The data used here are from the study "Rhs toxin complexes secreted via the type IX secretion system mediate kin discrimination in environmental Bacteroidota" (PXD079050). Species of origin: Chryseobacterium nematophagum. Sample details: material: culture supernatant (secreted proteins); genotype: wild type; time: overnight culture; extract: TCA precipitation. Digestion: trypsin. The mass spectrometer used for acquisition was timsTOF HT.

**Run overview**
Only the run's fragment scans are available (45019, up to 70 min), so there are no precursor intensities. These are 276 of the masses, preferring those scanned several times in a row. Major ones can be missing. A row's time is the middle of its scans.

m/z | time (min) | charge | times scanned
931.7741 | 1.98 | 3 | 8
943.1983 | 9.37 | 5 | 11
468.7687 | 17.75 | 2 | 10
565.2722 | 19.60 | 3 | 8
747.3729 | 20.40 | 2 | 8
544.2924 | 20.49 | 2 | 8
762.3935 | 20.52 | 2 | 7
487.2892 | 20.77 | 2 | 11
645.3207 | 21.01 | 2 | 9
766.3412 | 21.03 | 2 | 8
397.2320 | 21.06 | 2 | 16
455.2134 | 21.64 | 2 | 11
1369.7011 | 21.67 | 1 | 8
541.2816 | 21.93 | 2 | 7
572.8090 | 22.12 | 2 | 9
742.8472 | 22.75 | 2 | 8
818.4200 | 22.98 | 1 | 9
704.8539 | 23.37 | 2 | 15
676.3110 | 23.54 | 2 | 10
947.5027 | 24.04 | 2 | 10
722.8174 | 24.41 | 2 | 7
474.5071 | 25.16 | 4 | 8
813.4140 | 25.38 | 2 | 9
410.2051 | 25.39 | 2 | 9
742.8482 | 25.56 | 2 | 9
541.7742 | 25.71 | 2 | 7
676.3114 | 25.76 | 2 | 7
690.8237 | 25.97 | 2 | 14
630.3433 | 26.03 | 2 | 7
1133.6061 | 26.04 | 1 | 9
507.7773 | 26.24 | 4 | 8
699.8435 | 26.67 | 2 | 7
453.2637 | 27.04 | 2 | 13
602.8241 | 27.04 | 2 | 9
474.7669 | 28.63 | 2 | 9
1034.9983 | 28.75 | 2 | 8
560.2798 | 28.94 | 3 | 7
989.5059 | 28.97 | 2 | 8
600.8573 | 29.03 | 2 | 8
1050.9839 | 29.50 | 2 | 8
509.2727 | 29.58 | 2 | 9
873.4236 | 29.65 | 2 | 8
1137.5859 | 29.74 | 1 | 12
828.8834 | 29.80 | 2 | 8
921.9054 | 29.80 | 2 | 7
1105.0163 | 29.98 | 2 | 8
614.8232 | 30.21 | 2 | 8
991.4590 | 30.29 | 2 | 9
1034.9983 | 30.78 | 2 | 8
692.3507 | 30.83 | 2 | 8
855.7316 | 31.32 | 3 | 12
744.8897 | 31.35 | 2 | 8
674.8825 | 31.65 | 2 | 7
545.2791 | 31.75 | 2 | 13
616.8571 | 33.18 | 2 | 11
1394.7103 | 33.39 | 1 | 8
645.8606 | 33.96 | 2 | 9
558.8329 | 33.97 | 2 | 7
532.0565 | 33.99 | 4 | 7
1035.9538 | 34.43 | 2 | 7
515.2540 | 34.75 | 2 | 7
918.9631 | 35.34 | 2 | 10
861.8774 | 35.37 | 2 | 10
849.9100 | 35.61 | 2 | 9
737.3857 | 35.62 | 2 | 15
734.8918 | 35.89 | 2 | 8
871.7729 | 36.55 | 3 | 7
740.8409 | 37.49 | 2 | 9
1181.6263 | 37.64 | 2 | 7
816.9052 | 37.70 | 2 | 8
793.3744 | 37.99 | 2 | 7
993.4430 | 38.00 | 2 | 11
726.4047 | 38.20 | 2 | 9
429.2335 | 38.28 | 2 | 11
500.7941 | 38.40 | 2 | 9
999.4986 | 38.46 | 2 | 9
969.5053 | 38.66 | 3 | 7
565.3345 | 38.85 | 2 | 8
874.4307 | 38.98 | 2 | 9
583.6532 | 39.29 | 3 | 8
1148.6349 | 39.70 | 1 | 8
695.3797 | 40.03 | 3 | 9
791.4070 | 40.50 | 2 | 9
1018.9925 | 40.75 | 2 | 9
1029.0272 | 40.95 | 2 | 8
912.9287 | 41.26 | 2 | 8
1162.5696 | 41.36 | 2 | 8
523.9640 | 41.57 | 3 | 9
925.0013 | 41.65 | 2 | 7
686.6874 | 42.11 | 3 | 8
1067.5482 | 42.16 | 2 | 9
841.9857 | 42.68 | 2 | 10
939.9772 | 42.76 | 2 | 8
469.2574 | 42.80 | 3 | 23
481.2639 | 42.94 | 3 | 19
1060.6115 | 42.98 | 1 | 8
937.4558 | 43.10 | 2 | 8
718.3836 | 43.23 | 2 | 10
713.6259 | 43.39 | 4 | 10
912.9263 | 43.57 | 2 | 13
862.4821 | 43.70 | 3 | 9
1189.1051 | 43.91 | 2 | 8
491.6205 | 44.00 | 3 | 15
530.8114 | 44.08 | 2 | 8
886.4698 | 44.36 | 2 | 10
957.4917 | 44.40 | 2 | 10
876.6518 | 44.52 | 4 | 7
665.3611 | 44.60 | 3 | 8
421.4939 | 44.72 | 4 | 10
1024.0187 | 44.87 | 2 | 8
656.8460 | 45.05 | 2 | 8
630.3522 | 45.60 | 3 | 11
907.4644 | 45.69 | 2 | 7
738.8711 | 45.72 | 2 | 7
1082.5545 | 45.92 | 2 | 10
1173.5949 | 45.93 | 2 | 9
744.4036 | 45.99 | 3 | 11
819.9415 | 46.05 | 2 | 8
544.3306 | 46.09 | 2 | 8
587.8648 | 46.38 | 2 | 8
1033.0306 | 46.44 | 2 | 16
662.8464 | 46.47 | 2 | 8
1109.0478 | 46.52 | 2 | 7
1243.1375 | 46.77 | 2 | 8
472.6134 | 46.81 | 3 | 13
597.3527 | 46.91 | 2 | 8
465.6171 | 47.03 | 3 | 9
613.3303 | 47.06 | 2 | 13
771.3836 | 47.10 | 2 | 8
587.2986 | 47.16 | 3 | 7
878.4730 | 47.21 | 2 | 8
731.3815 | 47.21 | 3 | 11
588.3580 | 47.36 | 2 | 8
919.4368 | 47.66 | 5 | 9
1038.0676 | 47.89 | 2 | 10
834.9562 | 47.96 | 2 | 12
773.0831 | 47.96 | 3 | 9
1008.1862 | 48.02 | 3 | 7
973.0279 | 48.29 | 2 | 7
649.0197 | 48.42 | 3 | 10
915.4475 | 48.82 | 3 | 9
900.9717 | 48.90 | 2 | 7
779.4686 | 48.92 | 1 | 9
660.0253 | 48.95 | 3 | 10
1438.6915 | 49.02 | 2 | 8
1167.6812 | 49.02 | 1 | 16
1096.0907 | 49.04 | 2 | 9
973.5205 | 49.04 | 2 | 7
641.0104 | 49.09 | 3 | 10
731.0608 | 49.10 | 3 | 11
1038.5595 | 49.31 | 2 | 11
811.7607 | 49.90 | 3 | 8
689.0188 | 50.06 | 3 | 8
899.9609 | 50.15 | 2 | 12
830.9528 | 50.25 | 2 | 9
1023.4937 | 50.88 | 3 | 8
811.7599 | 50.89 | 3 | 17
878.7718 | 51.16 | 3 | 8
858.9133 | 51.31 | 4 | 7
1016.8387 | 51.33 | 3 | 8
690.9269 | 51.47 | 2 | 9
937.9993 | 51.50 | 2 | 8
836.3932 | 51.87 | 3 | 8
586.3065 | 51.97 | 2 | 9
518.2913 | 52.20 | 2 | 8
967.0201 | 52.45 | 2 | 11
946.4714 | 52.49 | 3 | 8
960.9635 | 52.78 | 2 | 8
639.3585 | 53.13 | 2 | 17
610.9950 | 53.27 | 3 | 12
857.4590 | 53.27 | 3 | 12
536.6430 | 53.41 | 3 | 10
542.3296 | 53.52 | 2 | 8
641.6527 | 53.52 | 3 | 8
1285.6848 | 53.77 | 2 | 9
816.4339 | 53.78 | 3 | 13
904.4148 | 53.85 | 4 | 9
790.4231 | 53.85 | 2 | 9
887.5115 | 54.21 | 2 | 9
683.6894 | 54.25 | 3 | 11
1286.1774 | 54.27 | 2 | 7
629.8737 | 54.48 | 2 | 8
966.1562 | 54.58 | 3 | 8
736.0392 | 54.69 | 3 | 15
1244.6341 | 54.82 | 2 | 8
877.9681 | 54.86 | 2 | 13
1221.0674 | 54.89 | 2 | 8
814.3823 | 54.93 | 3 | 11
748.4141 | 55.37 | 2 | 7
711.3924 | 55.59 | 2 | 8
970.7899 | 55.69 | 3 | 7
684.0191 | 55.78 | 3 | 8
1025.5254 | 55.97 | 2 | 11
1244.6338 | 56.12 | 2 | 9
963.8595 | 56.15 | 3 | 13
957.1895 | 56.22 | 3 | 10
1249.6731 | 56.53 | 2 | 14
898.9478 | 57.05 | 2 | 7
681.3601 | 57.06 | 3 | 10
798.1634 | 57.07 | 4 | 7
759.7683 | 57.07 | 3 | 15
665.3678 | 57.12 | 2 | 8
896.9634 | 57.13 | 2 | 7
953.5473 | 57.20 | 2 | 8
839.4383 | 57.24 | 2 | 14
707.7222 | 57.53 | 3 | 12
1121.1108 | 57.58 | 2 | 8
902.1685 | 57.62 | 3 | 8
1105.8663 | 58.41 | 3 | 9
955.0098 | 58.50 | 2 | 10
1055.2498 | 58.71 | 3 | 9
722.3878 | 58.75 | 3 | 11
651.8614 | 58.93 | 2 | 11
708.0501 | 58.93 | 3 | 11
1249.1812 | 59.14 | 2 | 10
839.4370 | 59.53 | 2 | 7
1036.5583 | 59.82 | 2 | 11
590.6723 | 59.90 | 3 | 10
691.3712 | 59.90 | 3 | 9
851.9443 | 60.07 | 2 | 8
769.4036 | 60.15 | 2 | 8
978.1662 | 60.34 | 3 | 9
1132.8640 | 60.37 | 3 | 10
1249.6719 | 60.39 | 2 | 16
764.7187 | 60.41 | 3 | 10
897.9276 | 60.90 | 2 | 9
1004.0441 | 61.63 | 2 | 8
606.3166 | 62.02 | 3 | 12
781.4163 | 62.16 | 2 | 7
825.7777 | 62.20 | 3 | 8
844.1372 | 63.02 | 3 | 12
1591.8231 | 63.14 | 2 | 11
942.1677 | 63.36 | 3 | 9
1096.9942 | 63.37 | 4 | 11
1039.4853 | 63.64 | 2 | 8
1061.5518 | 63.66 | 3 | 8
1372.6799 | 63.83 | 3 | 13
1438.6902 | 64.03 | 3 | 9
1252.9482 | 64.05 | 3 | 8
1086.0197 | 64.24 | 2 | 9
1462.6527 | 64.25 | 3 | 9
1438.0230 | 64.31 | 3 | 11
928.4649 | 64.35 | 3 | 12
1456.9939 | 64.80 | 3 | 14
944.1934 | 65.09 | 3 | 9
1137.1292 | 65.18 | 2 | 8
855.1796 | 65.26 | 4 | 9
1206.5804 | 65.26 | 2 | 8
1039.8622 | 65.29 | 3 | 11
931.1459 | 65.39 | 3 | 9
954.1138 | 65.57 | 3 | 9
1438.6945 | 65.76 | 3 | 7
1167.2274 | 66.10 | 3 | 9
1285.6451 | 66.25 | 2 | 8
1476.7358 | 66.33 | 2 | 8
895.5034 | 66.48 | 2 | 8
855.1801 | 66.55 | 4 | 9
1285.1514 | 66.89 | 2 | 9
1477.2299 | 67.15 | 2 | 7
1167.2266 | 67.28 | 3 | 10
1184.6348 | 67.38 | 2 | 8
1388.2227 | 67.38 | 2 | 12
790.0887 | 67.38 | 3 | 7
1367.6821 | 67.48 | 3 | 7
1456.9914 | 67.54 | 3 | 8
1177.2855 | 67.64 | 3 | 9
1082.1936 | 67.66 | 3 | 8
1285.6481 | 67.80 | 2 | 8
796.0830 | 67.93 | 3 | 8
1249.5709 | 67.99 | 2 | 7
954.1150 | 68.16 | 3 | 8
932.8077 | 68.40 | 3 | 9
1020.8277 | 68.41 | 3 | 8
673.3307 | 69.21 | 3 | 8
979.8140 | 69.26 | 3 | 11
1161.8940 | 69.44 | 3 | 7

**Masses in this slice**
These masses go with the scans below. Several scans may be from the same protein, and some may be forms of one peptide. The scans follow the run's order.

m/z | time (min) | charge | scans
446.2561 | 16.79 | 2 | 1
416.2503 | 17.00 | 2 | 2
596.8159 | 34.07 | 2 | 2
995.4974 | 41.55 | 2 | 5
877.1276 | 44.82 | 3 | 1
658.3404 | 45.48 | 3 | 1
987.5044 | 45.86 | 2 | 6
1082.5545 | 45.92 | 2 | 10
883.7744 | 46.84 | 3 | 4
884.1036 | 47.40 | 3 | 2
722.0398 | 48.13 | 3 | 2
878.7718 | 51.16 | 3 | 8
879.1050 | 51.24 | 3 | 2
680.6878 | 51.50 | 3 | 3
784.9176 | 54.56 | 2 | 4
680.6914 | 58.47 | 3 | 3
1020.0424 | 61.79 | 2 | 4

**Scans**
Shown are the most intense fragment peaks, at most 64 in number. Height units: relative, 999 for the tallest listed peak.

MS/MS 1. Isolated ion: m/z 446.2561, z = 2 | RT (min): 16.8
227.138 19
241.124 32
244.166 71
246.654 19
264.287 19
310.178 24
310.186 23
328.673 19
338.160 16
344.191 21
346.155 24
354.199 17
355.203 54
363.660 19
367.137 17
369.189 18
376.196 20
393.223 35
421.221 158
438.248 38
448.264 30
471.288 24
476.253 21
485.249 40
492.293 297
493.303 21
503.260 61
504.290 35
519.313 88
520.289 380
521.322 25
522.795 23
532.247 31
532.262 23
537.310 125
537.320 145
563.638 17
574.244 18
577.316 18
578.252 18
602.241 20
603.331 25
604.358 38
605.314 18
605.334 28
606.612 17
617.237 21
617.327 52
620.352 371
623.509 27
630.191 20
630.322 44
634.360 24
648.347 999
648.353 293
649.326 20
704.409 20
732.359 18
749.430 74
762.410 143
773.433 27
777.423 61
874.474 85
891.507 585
Matched peaks: 244.166 [y2], 471.288 [y4], 634.360 [y5], 421.221 [b3], 520.289 [b4], 648.347 [b5], 227.138 [y2-NH3], 355.203 [y3-NH3], 617.327 [y5-NH3], 773.433 [y6-NH3], 503.260 [b4-NH3], 393.223 [a3], 492.293 [a4], 620.352 [a5], 891.507 [precursor]
Peptide call: TRYVQPK
How sure: 95%
From: T9SS C-terminal target domain-containing protein (D1632_16740, A0A3M7L8S5)

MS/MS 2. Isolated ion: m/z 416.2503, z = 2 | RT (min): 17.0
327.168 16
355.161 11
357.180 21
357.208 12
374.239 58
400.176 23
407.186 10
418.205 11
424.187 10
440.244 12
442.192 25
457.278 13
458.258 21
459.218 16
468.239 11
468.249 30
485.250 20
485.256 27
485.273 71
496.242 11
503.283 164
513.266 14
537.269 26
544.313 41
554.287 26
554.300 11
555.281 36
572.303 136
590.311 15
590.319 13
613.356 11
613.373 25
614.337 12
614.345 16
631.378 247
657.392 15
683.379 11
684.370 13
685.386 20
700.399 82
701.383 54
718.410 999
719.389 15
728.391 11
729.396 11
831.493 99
Matched peaks: 374.239 [y3], 503.283 [y4], 631.378 [y5], 718.410 [y6], 458.258 [b4], 572.303 [b5], 685.386 [b6], 357.208 [y3-NH3], 485.273 [y4-H2O], 613.373 [y5-H2O], 614.345 [y5-NH3], 700.399 [y6-H2O], 701.383 [y6-NH3], 440.244 [b4-H2O], 554.287 [b5-H2O], 555.281 [b5-NH3], 657.392 [a6], 831.493 [precursor], 459.218 [internal SKEN]
Peptide call: ISKENLK
How sure: 95%
From: T9SS C-terminal target domain-containing protein (D1632_16740, A0A3M7L8S5)

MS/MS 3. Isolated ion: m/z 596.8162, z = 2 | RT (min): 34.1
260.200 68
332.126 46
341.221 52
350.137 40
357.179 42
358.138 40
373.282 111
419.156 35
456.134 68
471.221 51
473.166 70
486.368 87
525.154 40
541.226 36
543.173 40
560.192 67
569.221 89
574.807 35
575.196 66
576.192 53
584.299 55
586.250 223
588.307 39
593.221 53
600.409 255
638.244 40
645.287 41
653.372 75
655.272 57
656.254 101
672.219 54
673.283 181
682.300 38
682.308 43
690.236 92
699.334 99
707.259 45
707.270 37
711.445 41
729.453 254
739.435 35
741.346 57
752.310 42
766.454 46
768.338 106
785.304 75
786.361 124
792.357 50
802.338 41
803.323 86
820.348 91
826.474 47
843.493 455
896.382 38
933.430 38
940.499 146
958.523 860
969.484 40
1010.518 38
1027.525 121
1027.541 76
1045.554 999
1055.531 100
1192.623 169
Matched peaks: 260.200 [y2], 373.282 [y3], 486.368 [y4], 600.409 [y5], 729.453 [y6], 843.493 [y7], 958.523 [y8], 1045.554 [y9], 350.137 [b3], 593.221 [b5], 707.259 [b6], 820.348 [b7], 933.430 [b8], 711.445 [y6-H2O], 826.474 [y7-NH3], 940.499 [y8-H2O], 1027.541 [y9-H2O], 332.126 [b3-H2O], 576.192 [b5-NH3], 690.236 [b6-NH3], 802.338 [b7-H2O], 803.323 [b7-NH3], 792.357 [a7], 588.307 [precursor-NH3^2], 1192.623 [precursor], 341.221 [internal NLI], 357.179 [internal ENL], 358.138 [internal NEN], 471.221 [internal NENL], 473.166 [internal DNEN]
Peptide call: FSDNENLIIK
How sure: 99%
From: T9SS C-terminal target domain-containing protein (D1632_16740, A0A3M7L8S5)

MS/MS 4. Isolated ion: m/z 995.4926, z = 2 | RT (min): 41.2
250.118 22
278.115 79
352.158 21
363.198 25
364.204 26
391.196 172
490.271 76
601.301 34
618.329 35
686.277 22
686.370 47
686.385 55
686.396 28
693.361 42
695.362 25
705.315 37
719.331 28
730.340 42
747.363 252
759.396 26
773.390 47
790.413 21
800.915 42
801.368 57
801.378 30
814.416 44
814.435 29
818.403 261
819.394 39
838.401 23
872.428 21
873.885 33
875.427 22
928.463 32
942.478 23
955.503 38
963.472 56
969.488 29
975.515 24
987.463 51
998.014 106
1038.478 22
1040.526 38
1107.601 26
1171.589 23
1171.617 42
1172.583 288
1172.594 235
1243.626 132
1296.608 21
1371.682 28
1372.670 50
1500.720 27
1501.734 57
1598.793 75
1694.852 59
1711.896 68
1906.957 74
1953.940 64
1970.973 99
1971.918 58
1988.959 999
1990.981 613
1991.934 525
Matched peaks: 686.370 [y6], 1172.583 [y10], 1243.626 [y11], 1372.670 [y12], 1500.720 [y13], 278.115 [b2], 391.196 [b3], 490.271 [b4], 618.329 [b5], 747.363 [b6], 818.403 [b7], 1694.852 [y15-H2O], 601.301 [b5-NH3], 730.340 [b6-NH3], 801.378 [b7-NH3], 250.118 [a2], 363.198 [a3], 790.413 [a7]
Peptide call: NYIVQEAPIM[Oxidation]EPELQ[Deamidated]AK
How sure: 65%
From: T9SS C-terminal target domain-containing protein (D1632_16740, A0A3M7L8S5), if the peptide is right

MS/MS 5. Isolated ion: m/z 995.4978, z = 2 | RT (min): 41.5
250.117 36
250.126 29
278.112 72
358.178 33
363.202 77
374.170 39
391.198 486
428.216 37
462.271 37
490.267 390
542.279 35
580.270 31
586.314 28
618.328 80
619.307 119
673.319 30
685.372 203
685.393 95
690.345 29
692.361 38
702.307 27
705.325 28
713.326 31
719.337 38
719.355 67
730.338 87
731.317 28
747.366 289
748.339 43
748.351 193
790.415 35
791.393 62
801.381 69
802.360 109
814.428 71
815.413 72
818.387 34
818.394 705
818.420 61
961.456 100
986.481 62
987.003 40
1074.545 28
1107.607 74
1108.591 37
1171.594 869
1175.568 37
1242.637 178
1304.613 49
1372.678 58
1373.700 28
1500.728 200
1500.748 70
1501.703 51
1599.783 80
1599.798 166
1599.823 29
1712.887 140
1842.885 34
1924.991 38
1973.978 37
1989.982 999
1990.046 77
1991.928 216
Matched peaks: 685.393 [y6], 814.428 [y7], 961.456 [y8], 1074.545 [y9], 1171.594 [y10], 586.314 [y10^2], 1242.637 [y11], 1500.728 [y13], 1599.798 [y14], 1712.887 [y15], 278.112 [b2], 391.198 [b3], 490.267 [b4], 619.307 [b5], 748.351 [b6], 1107.607 [y10-CH4SO], 791.393 [y14-H2O^2], 374.170 [b3-NH3], 730.338 [b6-H2O], 731.317 [b6-NH3], 801.381 [b7-H2O], 802.360 [b7-NH3], 250.117 [a2], 363.202 [a3], 462.271 [a4], 986.481 [precursor-H2O^2], 1989.982 [precursor], 358.178 [internal PIM[Oxidation]]
Peptide call: NYIVQ[Deamidated]EAPIM[Oxidation]EPELQAK
How sure: 85%
From: T9SS C-terminal target domain-containing protein (D1632_16740, A0A3M7L8S5)

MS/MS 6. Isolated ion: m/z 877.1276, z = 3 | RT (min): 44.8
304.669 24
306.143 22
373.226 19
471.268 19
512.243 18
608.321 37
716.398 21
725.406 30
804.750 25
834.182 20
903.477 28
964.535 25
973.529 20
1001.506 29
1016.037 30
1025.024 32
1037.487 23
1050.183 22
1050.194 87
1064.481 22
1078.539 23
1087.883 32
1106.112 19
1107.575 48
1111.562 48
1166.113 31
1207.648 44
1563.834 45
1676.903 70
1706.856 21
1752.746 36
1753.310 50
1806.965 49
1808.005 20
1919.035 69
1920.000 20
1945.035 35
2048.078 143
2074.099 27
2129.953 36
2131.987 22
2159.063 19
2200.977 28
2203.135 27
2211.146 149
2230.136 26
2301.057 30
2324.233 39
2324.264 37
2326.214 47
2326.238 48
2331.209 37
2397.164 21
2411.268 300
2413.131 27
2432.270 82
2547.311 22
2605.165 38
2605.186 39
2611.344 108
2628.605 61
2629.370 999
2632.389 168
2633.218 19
Matched peaks: 471.268 [y4], 608.321 [y5], 304.669 [y5^2], 964.535 [y8], 1207.648 [y10], 1563.834 [y13], 1676.903 [y14], 903.477 [y15^2], 1919.035 [y16], 2048.078 [y17], 2211.146 [y18], 2324.233 [y19], 2411.268 [y20], 306.143 [b3], 2159.063 [b18], 2230.136 [b19], 716.398 [y12-NH3^2], 1016.037 [y17-NH3^2], 2629.370 [precursor]
Peptide call: AFSLYELELDQIKN[Deamidated]DLKHAPQR
How sure: 90%
Next best: AFSLYELELDQ[Deamidated]IKNDLKHAPQR, probability 5%
From: T9SS C-terminal target domain-containing protein (D1632_16740, A0A3M7L8S5)

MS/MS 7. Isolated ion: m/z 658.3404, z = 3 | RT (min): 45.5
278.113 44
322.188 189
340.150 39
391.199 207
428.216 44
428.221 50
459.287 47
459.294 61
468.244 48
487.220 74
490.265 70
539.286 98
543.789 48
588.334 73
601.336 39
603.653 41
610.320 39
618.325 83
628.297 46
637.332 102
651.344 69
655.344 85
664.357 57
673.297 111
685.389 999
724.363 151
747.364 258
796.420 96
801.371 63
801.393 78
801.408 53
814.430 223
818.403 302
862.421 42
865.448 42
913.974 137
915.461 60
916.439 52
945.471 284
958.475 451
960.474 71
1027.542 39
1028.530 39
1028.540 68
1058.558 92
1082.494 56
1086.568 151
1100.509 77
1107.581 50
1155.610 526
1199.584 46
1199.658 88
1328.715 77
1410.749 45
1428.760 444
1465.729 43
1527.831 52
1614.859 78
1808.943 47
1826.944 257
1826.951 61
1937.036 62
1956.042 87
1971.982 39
Compared with scan 5, the neutral mass is about 16.98 Da lighter. Recurring here: that scan's b2, b3, b4, y6 and y7.
Matched peaks: 459.294 [y4], 588.334 [y5], 685.389 [y6], 814.430 [y7], 945.471 [y8], 1058.558 [y9], 1155.610 [y10], 278.113 [b2], 391.199 [b3], 490.265 [b4], 618.325 [b5], 747.364 [b6], 818.403 [b7], 915.461 [b8], 1028.540 [b9], 796.420 [y7-H2O], 1465.729 [y13-H2O], 801.371 [b7-NH3], 428.216 [internal VQEA], 468.244 [internal PELQ], 539.286 [internal PELQA]
Peptide call: NYIVQEAPIMEPELQAK
How sure: 99%
From: T9SS C-terminal target domain-containing protein (D1632_16740, A0A3M7L8S5)

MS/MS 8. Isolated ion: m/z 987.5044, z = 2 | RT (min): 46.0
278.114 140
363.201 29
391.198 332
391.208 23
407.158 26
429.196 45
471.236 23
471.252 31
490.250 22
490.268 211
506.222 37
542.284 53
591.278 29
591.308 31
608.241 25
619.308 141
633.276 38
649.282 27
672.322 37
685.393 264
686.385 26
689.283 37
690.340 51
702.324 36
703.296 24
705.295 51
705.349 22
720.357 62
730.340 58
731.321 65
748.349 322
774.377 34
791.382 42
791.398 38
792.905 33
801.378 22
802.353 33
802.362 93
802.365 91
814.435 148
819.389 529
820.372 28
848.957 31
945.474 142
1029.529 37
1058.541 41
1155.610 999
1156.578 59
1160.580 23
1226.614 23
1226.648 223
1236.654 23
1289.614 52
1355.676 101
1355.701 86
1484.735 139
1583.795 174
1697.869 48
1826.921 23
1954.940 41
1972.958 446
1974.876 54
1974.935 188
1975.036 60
Compared with scan 7, this peptide measures about 0.99 Da heavier. The peaks in common include scan 7's b2, b3, b4, y6, y7, y8, y9 and y10. Moved by the same mass: scan 7's b5 to 619.308, b6 to 748.349, b7 to 819.389, b9 to 1029.529.
Matched peaks: 685.393 [y6], 814.435 [y7], 945.474 [y8], 1058.541 [y9], 1155.610 [y10], 1226.648 [y11], 1355.676 [y12], 1484.735 [y13], 1583.795 [y14], 848.957 [y15^2], 278.114 [b2], 391.198 [b3], 490.268 [b4], 619.308 [b5], 748.349 [b6], 819.389 [b7], 1029.529 [b9], 1160.580 [b10], 1289.614 [b11], 730.340 [b6-H2O], 731.321 [b6-NH3], 801.378 [b7-H2O], 802.362 [b7-NH3], 363.201 [a3], 720.357 [a6], 791.398 [a7], 429.196 [internal VQ[Deamidated]EA]
Peptide call: NYIVQ[Deamidated]EAPIMEPELQAK
How sure: 99%
From: T9SS C-terminal target domain-containing protein (D1632_16740, A0A3M7L8S5)

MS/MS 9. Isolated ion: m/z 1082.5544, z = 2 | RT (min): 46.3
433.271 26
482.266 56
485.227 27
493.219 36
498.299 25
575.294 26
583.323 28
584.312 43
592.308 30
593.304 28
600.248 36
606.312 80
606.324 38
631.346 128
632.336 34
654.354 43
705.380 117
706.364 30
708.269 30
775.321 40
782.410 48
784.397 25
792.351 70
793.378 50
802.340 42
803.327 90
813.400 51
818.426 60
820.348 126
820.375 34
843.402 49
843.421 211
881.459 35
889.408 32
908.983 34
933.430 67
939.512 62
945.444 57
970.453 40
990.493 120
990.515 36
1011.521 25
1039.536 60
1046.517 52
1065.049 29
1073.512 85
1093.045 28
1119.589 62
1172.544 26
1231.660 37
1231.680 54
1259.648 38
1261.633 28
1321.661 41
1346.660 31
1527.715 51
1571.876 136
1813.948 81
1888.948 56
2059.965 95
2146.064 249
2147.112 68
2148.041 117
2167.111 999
Compared with scan 3, the neutral mass is about 971.48 Da heavier. The peaks in common include that scan's b7 and b8. Shifted by that mass: that scan's y2 to 1231.660 (y11 here), y5 to 1571.876 (y14 here).
Matched peaks: 631.346 [y6], 843.421 [y8], 990.493 [y9], 1231.660 [y11], 1571.876 [y14], 820.348 [b7], 933.430 [b8], 1046.517 [b9], 802.340 [b7-H2O], 803.327 [b7-NH3], 792.351 [a7]
Peptide call: FSDNENLIIKFPDAEGNIK
How sure: 90%
From: T9SS C-terminal target domain-containing protein (D1632_16740, A0A3M7L8S5)
Probably mixed in: IYTDLVNSGYTGVQATYTAK, charge 2, m/z 1083.06; its peaks: 606.312 [b5], 705.380 [b6], 782.410 [y7], 1039.536 [y10], 1346.660 [y13]

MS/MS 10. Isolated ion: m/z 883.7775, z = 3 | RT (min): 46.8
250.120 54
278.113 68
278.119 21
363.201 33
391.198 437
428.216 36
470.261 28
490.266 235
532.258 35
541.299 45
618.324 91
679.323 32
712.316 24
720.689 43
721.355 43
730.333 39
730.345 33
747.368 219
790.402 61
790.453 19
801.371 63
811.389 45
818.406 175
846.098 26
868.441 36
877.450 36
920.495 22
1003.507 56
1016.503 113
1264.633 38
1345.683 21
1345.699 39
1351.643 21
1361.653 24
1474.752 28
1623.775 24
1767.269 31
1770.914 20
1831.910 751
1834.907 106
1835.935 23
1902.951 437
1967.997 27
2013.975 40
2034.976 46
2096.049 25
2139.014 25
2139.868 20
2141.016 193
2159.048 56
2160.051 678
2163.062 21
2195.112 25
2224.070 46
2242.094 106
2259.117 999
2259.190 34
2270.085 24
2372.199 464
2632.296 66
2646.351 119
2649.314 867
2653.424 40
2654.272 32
Compared with scan 5, the neutral mass is about 659.33 Da heavier. The peaks in common include scan 5's b2, b3 and b4. Moved by the same mass: scan 5's y13 to 2160.051 (y18 here), y14 to 2259.117 (y19 here), y15 to 2372.199 (y20 here).
Matched peaks: 532.258 [y4], 679.323 [y5], 1345.699 [y11], 811.389 [y13^2], 1831.910 [y15], 1902.951 [y16], 1016.503 [y17^2], 2160.051 [y18], 2259.117 [y19], 2372.199 [y20], 278.113 [b2], 391.198 [b3], 490.266 [b4], 618.324 [b5], 747.368 [b6], 818.406 [b7], 1967.997 [y17-CH4SO], 2013.975 [y17-H2O], 2096.049 [y18-CH4SO], 2195.112 [y19-CH4SO], 2242.094 [y19-NH3], 730.345 [b6-NH3], 801.371 [b7-NH3], 250.120 [a2], 363.201 [a3], 2649.314 [precursor], 428.216 [internal VQEA], 470.261 [internal IVQE]
Peptide call: NYIVQEAPIM[Oxidation]EPELQAKFPEMR
How sure: 99%
From: T9SS C-terminal target domain-containing protein (D1632_16740, A0A3M7L8S5)

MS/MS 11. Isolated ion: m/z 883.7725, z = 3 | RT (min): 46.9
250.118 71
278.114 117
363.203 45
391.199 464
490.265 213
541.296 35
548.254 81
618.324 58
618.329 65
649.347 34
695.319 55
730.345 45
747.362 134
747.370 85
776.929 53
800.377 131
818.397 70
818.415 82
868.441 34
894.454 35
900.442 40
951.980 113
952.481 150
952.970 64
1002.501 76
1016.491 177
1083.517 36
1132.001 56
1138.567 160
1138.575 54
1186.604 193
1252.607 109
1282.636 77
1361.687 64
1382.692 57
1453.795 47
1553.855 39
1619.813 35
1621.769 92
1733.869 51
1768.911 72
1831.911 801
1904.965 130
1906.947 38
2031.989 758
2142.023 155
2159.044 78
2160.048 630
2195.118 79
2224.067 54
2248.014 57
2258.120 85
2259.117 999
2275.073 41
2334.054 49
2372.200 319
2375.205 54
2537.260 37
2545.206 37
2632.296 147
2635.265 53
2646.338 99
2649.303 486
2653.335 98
The same precursor as scan 10 and at about the same time. A modification may sit on another residue here, which would move the fragments between the two sites. The peaks in common include scan 10's b5, b6, b7, y15, y17^2, y18, y19 and y20.
Matched peaks: 548.254 [y4], 695.319 [y5], 894.454 [y7], 1361.687 [y11], 1621.769 [y13], 1831.911 [y15], 951.980 [y16^2], 2031.989 [y17], 1016.491 [y17^2], 2160.048 [y18], 2259.117 [y19], 2372.200 [y20], 1186.604 [y20^2], 278.114 [b2], 391.199 [b3], 490.265 [b4], 618.324 [b5], 747.370 [b6], 818.397 [b7], 2142.023 [y18-H2O], 2195.118 [y19-CH4SO], 730.345 [b6-NH3], 250.118 [a2], 363.203 [a3], 2649.303 [precursor], 952.481 [y16^2 isotope]
Peptide call: NYIVQEAPIMEPELQAKFPEM[Oxidation]R
How sure: 99%
From: T9SS C-terminal target domain-containing protein (D1632_16740, A0A3M7L8S5)

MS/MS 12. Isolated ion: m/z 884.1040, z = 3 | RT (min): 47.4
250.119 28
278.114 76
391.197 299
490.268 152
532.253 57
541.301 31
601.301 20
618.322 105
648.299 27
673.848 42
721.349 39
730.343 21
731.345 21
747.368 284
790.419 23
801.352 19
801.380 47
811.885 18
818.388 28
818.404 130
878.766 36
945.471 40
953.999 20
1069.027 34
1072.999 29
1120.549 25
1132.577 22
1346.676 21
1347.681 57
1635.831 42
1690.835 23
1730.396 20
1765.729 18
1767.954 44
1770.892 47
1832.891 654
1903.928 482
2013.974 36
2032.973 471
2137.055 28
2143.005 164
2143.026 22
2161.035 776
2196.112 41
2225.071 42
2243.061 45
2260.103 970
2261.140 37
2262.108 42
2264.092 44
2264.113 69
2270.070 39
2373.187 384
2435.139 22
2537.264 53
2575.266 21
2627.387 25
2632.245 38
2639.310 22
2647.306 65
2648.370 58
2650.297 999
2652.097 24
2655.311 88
Compared with scan 10, this peptide measures about 0.98 Da heavier. Shared peaks include that scan's b2, b3, b4, b5, b6, b7 and y4. Moved by the same mass, divided by the ion's charge: that scan's y11 to 1346.676, y13^2 to 811.885, y15 to 1832.891, y16 to 1903.928, y18 to 2161.035.
Matched peaks: 532.253 [y4], 1346.676 [y11], 673.848 [y11^2], 811.885 [y13^2], 1832.891 [y15], 1903.928 [y16], 2032.973 [y17], 2161.035 [y18], 2260.103 [y19], 2373.187 [y20], 278.114 [b2], 391.197 [b3], 490.268 [b4], 618.322 [b5], 747.368 [b6], 818.404 [b7], 2143.026 [y18-H2O], 2196.112 [y19-CH4SO], 2243.061 [y19-NH3], 601.301 [b5-NH3], 730.343 [b6-NH3], 801.380 [b7-NH3], 250.119 [a2], 2650.297 [precursor]
Peptide call: NYIVQEAPIM[Oxidation]EPELQ[Deamidated]AKFPEMR
How sure: 80%
From: T9SS C-terminal target domain-containing protein (D1632_16740, A0A3M7L8S5), if the peptide is right

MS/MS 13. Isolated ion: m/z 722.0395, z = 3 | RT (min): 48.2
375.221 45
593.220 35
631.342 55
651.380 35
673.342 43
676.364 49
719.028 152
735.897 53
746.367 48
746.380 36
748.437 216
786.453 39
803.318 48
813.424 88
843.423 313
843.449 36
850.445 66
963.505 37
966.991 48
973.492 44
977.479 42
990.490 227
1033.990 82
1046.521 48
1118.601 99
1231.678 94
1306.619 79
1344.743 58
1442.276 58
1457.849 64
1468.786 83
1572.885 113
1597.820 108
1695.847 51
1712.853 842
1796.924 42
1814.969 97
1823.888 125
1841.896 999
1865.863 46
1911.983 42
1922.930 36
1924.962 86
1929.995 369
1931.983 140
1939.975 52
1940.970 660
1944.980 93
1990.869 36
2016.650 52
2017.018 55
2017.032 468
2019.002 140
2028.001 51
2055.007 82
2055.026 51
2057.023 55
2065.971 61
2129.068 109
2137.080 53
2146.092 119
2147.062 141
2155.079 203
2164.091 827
The same neutral mass as scan 9, in a different charge state, but 2 min later. Shared peaks include scan 9's b9, y6, y8, y9 and y11.
Matched peaks: 631.342 [y6], 746.367 [y7], 843.423 [y8], 990.490 [y9], 1118.601 [y10], 1231.678 [y11], 1344.743 [y12], 1457.849 [y13], 786.453 [y14^2], 1814.969 [y16], 1929.995 [y17], 2017.018 [y18], 593.220 [b5], 1046.521 [b9], 1796.924 [y16-H2O], 1911.983 [y17-H2O], 803.318 [b7-NH3], 2164.091 [precursor]
Peptide call: FSDNENLIIKFPDAEGNIK
How sure: 99%
From: T9SS C-terminal target domain-containing protein (D1632_16740, A0A3M7L8S5)

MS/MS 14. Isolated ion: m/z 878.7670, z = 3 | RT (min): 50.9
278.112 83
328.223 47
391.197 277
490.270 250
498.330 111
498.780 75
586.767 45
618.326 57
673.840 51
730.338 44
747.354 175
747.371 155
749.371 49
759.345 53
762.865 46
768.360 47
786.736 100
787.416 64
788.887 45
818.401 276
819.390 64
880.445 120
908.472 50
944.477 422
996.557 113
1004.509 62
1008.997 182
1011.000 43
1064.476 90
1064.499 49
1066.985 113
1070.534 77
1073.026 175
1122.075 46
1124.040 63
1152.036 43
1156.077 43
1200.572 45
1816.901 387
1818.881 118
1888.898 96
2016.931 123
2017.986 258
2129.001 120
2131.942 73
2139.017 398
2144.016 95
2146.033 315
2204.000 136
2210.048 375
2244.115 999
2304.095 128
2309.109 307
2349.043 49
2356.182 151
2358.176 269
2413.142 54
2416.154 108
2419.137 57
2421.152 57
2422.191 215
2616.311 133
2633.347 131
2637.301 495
Compared with scan 8, this peptide measures about 660.28 Da heavier. Shared peaks include that scan's b2, b3 and b4. Shifted by that mass: that scan's y14 to 2244.115 (y19 here).
Matched peaks: 673.840 [y11^2], 1816.901 [y15], 944.477 [y16^2], 1008.997 [y17^2], 1073.026 [y18^2], 2244.115 [y19], 278.112 [b2], 391.197 [b3], 490.270 [b4], 618.326 [b5], 747.371 [b6], 818.401 [b7], 1064.499 [y18-NH3^2], 730.338 [b6-NH3], 1156.077 [b20-H2O^2]
Peptide call: NYIVQEAPIMEPELQ[Deamidated]AKFPEMR
How sure: 80%
From: T9SS C-terminal target domain-containing protein (D1632_16740, A0A3M7L8S5), if the peptide is right

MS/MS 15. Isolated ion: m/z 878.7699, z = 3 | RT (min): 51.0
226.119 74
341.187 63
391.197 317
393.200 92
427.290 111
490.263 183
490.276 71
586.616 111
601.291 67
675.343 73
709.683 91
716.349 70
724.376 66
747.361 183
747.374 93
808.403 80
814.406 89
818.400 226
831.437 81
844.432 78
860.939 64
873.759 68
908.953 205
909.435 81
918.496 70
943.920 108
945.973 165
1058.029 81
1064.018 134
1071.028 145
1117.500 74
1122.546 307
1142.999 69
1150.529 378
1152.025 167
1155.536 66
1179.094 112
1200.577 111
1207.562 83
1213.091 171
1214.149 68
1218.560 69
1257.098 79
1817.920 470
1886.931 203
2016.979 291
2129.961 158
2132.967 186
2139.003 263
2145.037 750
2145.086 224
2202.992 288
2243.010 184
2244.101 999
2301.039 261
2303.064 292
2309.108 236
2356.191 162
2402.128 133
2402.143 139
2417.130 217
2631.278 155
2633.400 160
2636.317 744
Matched peaks: 908.953 [y15^2], 2016.979 [y17], 2145.037 [y18], 2244.101 [y19], 1122.546 [y19^2], 1179.094 [y20^2], 391.197 [b3], 490.263 [b4], 747.361 [b6], 818.400 [b7], 1064.018 [y18-H2O^2], 601.291 [b5-NH3]
Peptide call: NYIVQEAPIMEPELQ[Deamidated]AKFPEMR
How sure: 35%
From: T9SS C-terminal target domain-containing protein (D1632_16740, A0A3M7L8S5), if the peptide is right

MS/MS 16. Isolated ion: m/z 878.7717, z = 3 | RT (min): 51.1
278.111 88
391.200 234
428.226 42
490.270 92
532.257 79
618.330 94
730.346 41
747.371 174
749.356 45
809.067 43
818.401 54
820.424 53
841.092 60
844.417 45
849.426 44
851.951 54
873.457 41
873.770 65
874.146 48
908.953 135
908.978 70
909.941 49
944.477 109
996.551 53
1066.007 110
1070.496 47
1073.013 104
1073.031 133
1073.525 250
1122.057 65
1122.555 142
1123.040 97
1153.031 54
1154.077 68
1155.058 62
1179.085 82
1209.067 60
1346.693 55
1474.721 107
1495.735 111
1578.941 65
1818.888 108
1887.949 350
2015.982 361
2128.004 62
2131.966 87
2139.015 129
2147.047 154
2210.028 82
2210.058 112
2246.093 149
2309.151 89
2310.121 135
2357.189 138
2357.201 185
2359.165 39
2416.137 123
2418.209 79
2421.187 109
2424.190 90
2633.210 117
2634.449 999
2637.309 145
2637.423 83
Compared with scan 8, the neutral mass is about 660.30 Da heavier. Shared peaks include that scan's b2, b3 and b4. Shifted by that mass, divided by the ion's charge: that scan's y15^2 to 1179.085 (y20^2 here).
Matched peaks: 532.257 [y4], 1346.693 [y11], 908.953 [y15^2], 1887.949 [y16], 944.477 [y16^2], 1073.013 [y18^2], 1122.555 [y19^2], 2357.189 [y20], 1179.085 [y20^2], 278.111 [b2], 391.200 [b3], 490.270 [b4], 618.330 [b5], 747.371 [b6], 818.401 [b7], 2128.004 [y18-NH3], 730.346 [b6-NH3]
Peptide call: NYIVQEAPIMEPELQ[Deamidated]AKFPEMR
How sure: 80%
From: T9SS C-terminal target domain-containing protein (D1632_16740, A0A3M7L8S5), if the peptide is right

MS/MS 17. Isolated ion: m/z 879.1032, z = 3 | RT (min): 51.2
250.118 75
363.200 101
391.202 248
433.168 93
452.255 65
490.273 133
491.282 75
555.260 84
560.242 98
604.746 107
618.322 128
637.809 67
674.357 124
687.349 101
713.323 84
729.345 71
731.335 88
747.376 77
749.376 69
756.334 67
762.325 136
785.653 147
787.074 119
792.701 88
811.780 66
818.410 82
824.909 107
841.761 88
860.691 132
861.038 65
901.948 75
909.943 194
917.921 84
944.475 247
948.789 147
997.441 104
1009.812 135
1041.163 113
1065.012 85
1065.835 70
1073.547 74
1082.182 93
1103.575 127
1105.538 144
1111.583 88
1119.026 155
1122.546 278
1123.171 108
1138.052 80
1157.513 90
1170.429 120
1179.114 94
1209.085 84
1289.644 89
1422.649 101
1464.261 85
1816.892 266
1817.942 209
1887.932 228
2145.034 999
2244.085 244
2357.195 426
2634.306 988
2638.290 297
Matched peaks: no ion series assigned
Peptide call: no reliable match

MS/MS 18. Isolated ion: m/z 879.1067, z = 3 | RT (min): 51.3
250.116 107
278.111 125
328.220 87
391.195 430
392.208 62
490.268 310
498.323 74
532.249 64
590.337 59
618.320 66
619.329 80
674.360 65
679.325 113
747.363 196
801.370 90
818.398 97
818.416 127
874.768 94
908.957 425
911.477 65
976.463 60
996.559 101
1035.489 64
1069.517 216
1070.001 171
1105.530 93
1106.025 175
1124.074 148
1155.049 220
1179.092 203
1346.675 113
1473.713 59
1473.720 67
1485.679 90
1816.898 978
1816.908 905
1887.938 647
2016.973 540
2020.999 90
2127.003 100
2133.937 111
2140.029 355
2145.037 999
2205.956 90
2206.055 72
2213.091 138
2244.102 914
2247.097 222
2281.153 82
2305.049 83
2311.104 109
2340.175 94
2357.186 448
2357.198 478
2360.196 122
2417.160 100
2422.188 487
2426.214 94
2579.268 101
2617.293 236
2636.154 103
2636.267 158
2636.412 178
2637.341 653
Matched peaks: 532.249 [y4], 679.325 [y5], 1346.675 [y11], 1816.898 [y15], 908.957 [y15^2], 1887.938 [y16], 2016.973 [y17], 2145.037 [y18], 2244.102 [y19], 2357.186 [y20], 1179.092 [y20^2], 278.111 [b2], 391.195 [b3], 490.268 [b4], 618.320 [b5], 747.363 [b6], 818.398 [b7], 2127.003 [y18-H2O], 2340.175 [y20-NH3], 801.370 [b7-NH3], 2311.104 [b20-H2O], 250.116 [a2], 619.329 [b5 isotope]
Peptide call: NYIVQEAPIMEPELQ[Deamidated]AKFPEMR picked at isotope +1
How sure: 60%
From: T9SS C-terminal target domain-containing protein (D1632_16740, A0A3M7L8S5), if the peptide is right

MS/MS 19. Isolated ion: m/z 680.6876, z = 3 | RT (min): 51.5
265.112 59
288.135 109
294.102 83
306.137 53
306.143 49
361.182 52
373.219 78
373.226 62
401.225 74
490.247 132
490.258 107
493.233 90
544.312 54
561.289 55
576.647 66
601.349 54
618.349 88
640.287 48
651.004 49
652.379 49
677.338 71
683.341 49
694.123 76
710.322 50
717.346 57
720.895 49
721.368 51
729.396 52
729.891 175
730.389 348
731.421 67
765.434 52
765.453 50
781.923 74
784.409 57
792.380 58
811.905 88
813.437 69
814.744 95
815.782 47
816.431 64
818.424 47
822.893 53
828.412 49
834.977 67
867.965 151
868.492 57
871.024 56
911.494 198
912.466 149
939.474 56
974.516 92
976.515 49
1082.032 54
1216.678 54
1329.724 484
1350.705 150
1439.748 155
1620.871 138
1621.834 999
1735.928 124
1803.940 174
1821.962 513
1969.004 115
Relative to scan 6, the neutral mass is about 589.32 Da lighter. Shared peaks include scan 6's b3. Moved by the same mass: scan 6's y13 to 974.516 (y8 here), y16 to 1329.724 (y11 here), y18 to 1621.834 (y13 here), y20 to 1821.962 (y15 here).
Matched peaks: 490.247 [y4], 618.349 [y5], 731.421 [y6], 974.516 [y8], 544.312 [y9^2], 1329.724 [y11], 729.891 [y12^2], 1621.834 [y13], 867.965 [y14^2], 1821.962 [y15], 911.494 [y15^2], 1969.004 [y16], 306.143 [b3], 720.895 [y12-H2O^2], 721.368 [y12-NH3^2], 1803.940 [y15-H2O], 976.515 [y16-NH3^2], 288.135 [b3-H2O], 401.225 [b4-H2O], 493.233 [internal SLYE]
Peptide call: AFSLYELELDQIKN[Deamidated]DLK
How sure: 95%
From: T9SS C-terminal target domain-containing protein (D1632_16740, A0A3M7L8S5)

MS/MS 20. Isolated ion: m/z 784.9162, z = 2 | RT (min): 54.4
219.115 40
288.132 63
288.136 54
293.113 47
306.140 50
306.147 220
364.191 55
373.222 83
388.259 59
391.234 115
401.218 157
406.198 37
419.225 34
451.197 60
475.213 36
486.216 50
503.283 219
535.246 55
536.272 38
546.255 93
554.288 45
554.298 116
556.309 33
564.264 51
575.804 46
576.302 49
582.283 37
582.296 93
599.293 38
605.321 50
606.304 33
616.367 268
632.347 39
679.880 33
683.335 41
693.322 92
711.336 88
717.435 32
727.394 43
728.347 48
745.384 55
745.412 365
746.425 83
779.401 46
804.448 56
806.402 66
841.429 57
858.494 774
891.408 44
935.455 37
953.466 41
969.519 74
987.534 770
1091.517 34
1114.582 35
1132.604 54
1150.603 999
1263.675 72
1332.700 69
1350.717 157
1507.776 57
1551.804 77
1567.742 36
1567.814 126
Relative to scan 19, this peptide measures about 471.22 Da lighter. Shared peaks include scan 19's b3. Shifted by that mass, divided by the ion's charge: scan 19's y8 to 503.283 (y4 here), y11 to 858.494 (y7 here), y13 to 1150.603 (y9 here), y14^2 to 632.347 (y10^2 here), y15 to 1350.717 (y11 here).
Matched peaks: 388.259 [y3], 503.283 [y4], 616.367 [y5], 745.412 [y6], 858.494 [y7], 987.534 [y8], 1150.603 [y9], 575.804 [y9^2], 1263.675 [y10], 632.347 [y10^2], 1350.717 [y11], 219.115 [b2], 306.147 [b3], 419.225 [b4], 582.296 [b5], 711.336 [b6], 953.466 [b8], 727.394 [y6-H2O], 969.519 [y8-H2O], 1132.604 [y9-H2O], 1332.700 [y11-H2O], 288.136 [b3-H2O], 401.218 [b4-H2O], 693.322 [b6-H2O], 806.402 [b7-H2O], 935.455 [b8-H2O], 391.234 [a4], 554.298 [a5], 293.113 [internal YE], 406.198 [internal LYE], 576.302 [y9^2 isotope]
Peptide call: AFSLYELELDQIK
How sure: 99%
From: T9SS C-terminal target domain-containing protein (D1632_16740, A0A3M7L8S5)

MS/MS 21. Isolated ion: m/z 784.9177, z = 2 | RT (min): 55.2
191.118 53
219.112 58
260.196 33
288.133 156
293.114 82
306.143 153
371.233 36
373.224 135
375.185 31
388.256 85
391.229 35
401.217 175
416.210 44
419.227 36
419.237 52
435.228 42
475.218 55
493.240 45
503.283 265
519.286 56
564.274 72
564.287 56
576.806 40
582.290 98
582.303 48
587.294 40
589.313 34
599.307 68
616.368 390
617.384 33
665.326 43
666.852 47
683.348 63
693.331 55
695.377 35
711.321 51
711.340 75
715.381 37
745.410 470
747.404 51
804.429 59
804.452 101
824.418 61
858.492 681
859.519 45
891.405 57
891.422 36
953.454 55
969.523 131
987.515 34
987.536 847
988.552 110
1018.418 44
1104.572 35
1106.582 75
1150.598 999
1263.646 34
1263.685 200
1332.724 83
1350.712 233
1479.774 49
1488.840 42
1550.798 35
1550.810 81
Same precursor as scan 20. Shared peaks include scan 20's y4, y5, y6, y7, y8, y9, y10 and y11.
Matched peaks: 260.196 [y2], 388.256 [y3], 503.283 [y4], 616.368 [y5], 745.410 [y6], 858.492 [y7], 987.536 [y8], 1150.598 [y9], 1263.685 [y10], 1350.712 [y11], 219.112 [b2], 306.143 [b3], 419.227 [b4], 582.290 [b5], 711.340 [b6], 824.418 [b7], 953.454 [b8], 371.233 [y3-NH3], 969.523 [y8-H2O], 666.852 [y11-H2O^2], 1479.774 [y12-H2O], 288.133 [b3-H2O], 401.217 [b4-H2O], 564.287 [b5-H2O], 693.331 [b6-H2O], 191.118 [a2], 293.114 [internal YE]
Peptide call: AFSLYELELDQIK
How sure: 99%
From: T9SS C-terminal target domain-containing protein (D1632_16740, A0A3M7L8S5)

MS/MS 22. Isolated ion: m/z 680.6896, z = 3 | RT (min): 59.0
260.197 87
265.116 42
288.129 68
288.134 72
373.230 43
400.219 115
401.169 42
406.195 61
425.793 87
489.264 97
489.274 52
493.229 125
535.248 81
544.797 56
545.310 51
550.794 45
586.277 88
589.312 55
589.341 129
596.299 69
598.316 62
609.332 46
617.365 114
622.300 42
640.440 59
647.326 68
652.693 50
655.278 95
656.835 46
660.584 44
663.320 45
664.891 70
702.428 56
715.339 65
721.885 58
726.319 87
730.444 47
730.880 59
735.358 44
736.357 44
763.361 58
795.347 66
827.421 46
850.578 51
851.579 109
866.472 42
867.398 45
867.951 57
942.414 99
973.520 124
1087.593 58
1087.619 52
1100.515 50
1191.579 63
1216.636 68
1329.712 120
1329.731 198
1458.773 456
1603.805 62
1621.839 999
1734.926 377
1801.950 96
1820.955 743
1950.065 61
Matched peaks: 260.197 [y2], 489.264 [y4], 617.365 [y5], 730.444 [y6], 1087.593 [y9], 1216.636 [y10], 1329.731 [y11], 1458.773 [y12], 1621.839 [y13], 1734.926 [y14], 867.951 [y14^2], 1603.805 [y13-H2O], 288.134 [b3-H2O], 406.195 [internal LYE], 493.229 [internal SLYE]
Peptide call: AFSLYELELDQ[Deamidated]IKNDLK
How sure: 50%
From: T9SS C-terminal target domain-containing protein (D1632_16740, A0A3M7L8S5), if the peptide is right

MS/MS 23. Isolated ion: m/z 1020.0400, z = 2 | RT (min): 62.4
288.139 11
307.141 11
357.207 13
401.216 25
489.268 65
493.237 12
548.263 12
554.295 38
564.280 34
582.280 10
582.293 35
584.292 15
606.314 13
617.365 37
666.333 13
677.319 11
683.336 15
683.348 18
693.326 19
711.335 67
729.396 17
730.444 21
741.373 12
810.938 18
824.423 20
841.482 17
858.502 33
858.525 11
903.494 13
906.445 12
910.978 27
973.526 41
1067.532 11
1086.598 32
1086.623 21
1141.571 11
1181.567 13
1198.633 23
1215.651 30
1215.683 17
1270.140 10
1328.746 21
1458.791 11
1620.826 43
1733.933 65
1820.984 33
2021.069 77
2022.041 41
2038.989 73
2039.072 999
Against scan 19, the neutral mass is about 0.98 Da lighter. Moved by the same mass: that scan's y4 to 489.268, y5 to 617.365, y6 to 730.444, y8 to 973.526, y11 to 1328.746.
Matched peaks: 489.268 [y4], 617.365 [y5], 730.444 [y6], 858.502 [y7], 973.526 [y8], 1086.623 [y9], 1215.651 [y10], 1328.746 [y11], 729.396 [y12^2], 1620.826 [y13], 810.938 [y13^2], 1733.933 [y14], 1820.984 [y15], 910.978 [y15^2], 582.293 [b5], 711.335 [b6], 824.423 [b7], 1181.567 [b10], 357.207 [y3-H2O], 841.482 [y7-NH3], 1198.633 [y10-NH3], 288.139 [b3-H2O], 401.216 [b4-H2O], 564.280 [b5-H2O], 693.326 [b6-H2O], 554.295 [a5], 683.336 [a6], 2039.072 [precursor]
Peptide call: AFSLYELELDQIKNDLK
How sure: 99%
From: T9SS C-terminal target domain-containing protein (D1632_16740, A0A3M7L8S5)

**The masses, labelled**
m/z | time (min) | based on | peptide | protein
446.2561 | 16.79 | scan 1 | TRYVQPK | T9SS C-terminal target domain-containing protein (A0A3M7L8S5)
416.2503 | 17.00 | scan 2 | ISKENLK | T9SS C-terminal target domain-containing protein (A0A3M7L8S5)
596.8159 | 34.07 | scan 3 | FSDNENLIIK | T9SS C-terminal target domain-containing protein (A0A3M7L8S5)
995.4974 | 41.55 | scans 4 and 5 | NYIVQ[Deamidated]EAPIM[Oxidation]EPELQAK | T9SS C-terminal target domain-containing protein (A0A3M7L8S5)
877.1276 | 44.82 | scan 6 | AFSLYELELDQIKN[Deamidated]DLKHAPQR (site uncertain) | T9SS C-terminal target domain-containing protein (A0A3M7L8S5)
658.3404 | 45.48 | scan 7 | NYIVQEAPIMEPELQAK | T9SS C-terminal target domain-containing protein (A0A3M7L8S5)
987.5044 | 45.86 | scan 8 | NYIVQ[Deamidated]EAPIMEPELQAK | T9SS C-terminal target domain-containing protein (A0A3M7L8S5)
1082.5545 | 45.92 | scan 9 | FSDNENLIIKFPDAEGNIK | T9SS C-terminal target domain-containing protein (A0A3M7L8S5)
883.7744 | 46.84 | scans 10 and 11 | NYIVQEAPIM[Oxidation]EPELQAKFPEMR | T9SS C-terminal target domain-containing protein (A0A3M7L8S5)
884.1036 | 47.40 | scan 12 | NYIVQEAPIM[Oxidation]EPELQ[Deamidated]AKFPEMR (uncertain) | T9SS C-terminal target domain-containing protein (A0A3M7L8S5), if the peptide is right
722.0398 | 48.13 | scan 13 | FSDNENLIIKFPDAEGNIK | T9SS C-terminal target domain-containing protein (A0A3M7L8S5)
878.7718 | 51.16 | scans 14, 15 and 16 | NYIVQEAPIMEPELQ[Deamidated]AKFPEMR (uncertain) | T9SS C-terminal target domain-containing protein (A0A3M7L8S5), if the peptide is right
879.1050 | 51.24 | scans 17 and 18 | NYIVQEAPIMEPELQ[Deamidated]AKFPEMR picked at isotope +1 (uncertain) | T9SS C-terminal target domain-containing protein (A0A3M7L8S5), if the peptide is right
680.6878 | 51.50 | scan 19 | AFSLYELELDQIKN[Deamidated]DLK | T9SS C-terminal target domain-containing protein (A0A3M7L8S5)
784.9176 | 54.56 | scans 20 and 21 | AFSLYELELDQIK | T9SS C-terminal target domain-containing protein (A0A3M7L8S5)
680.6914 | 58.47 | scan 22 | AFSLYELELDQ[Deamidated]IKNDLK (only a guess) | T9SS C-terminal target domain-containing protein (A0A3M7L8S5), if the peptide is right
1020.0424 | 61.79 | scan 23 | AFSLYELELDQIKNDLK | T9SS C-terminal target domain-containing protein (A0A3M7L8S5)

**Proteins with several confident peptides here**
- Scans 1, 2, 3, 5, 6, 7, 8, 9, 10, 11, 13, 19, 20, 21 and 23: 9 peptides of T9SS C-terminal target domain-containing protein (D1632_16740, A0A3M7L8S5). These scans cover residues 32-108 of its 732 residues. Scans 4, 12, 14, 15, 16, 18 and 22 may belong here too.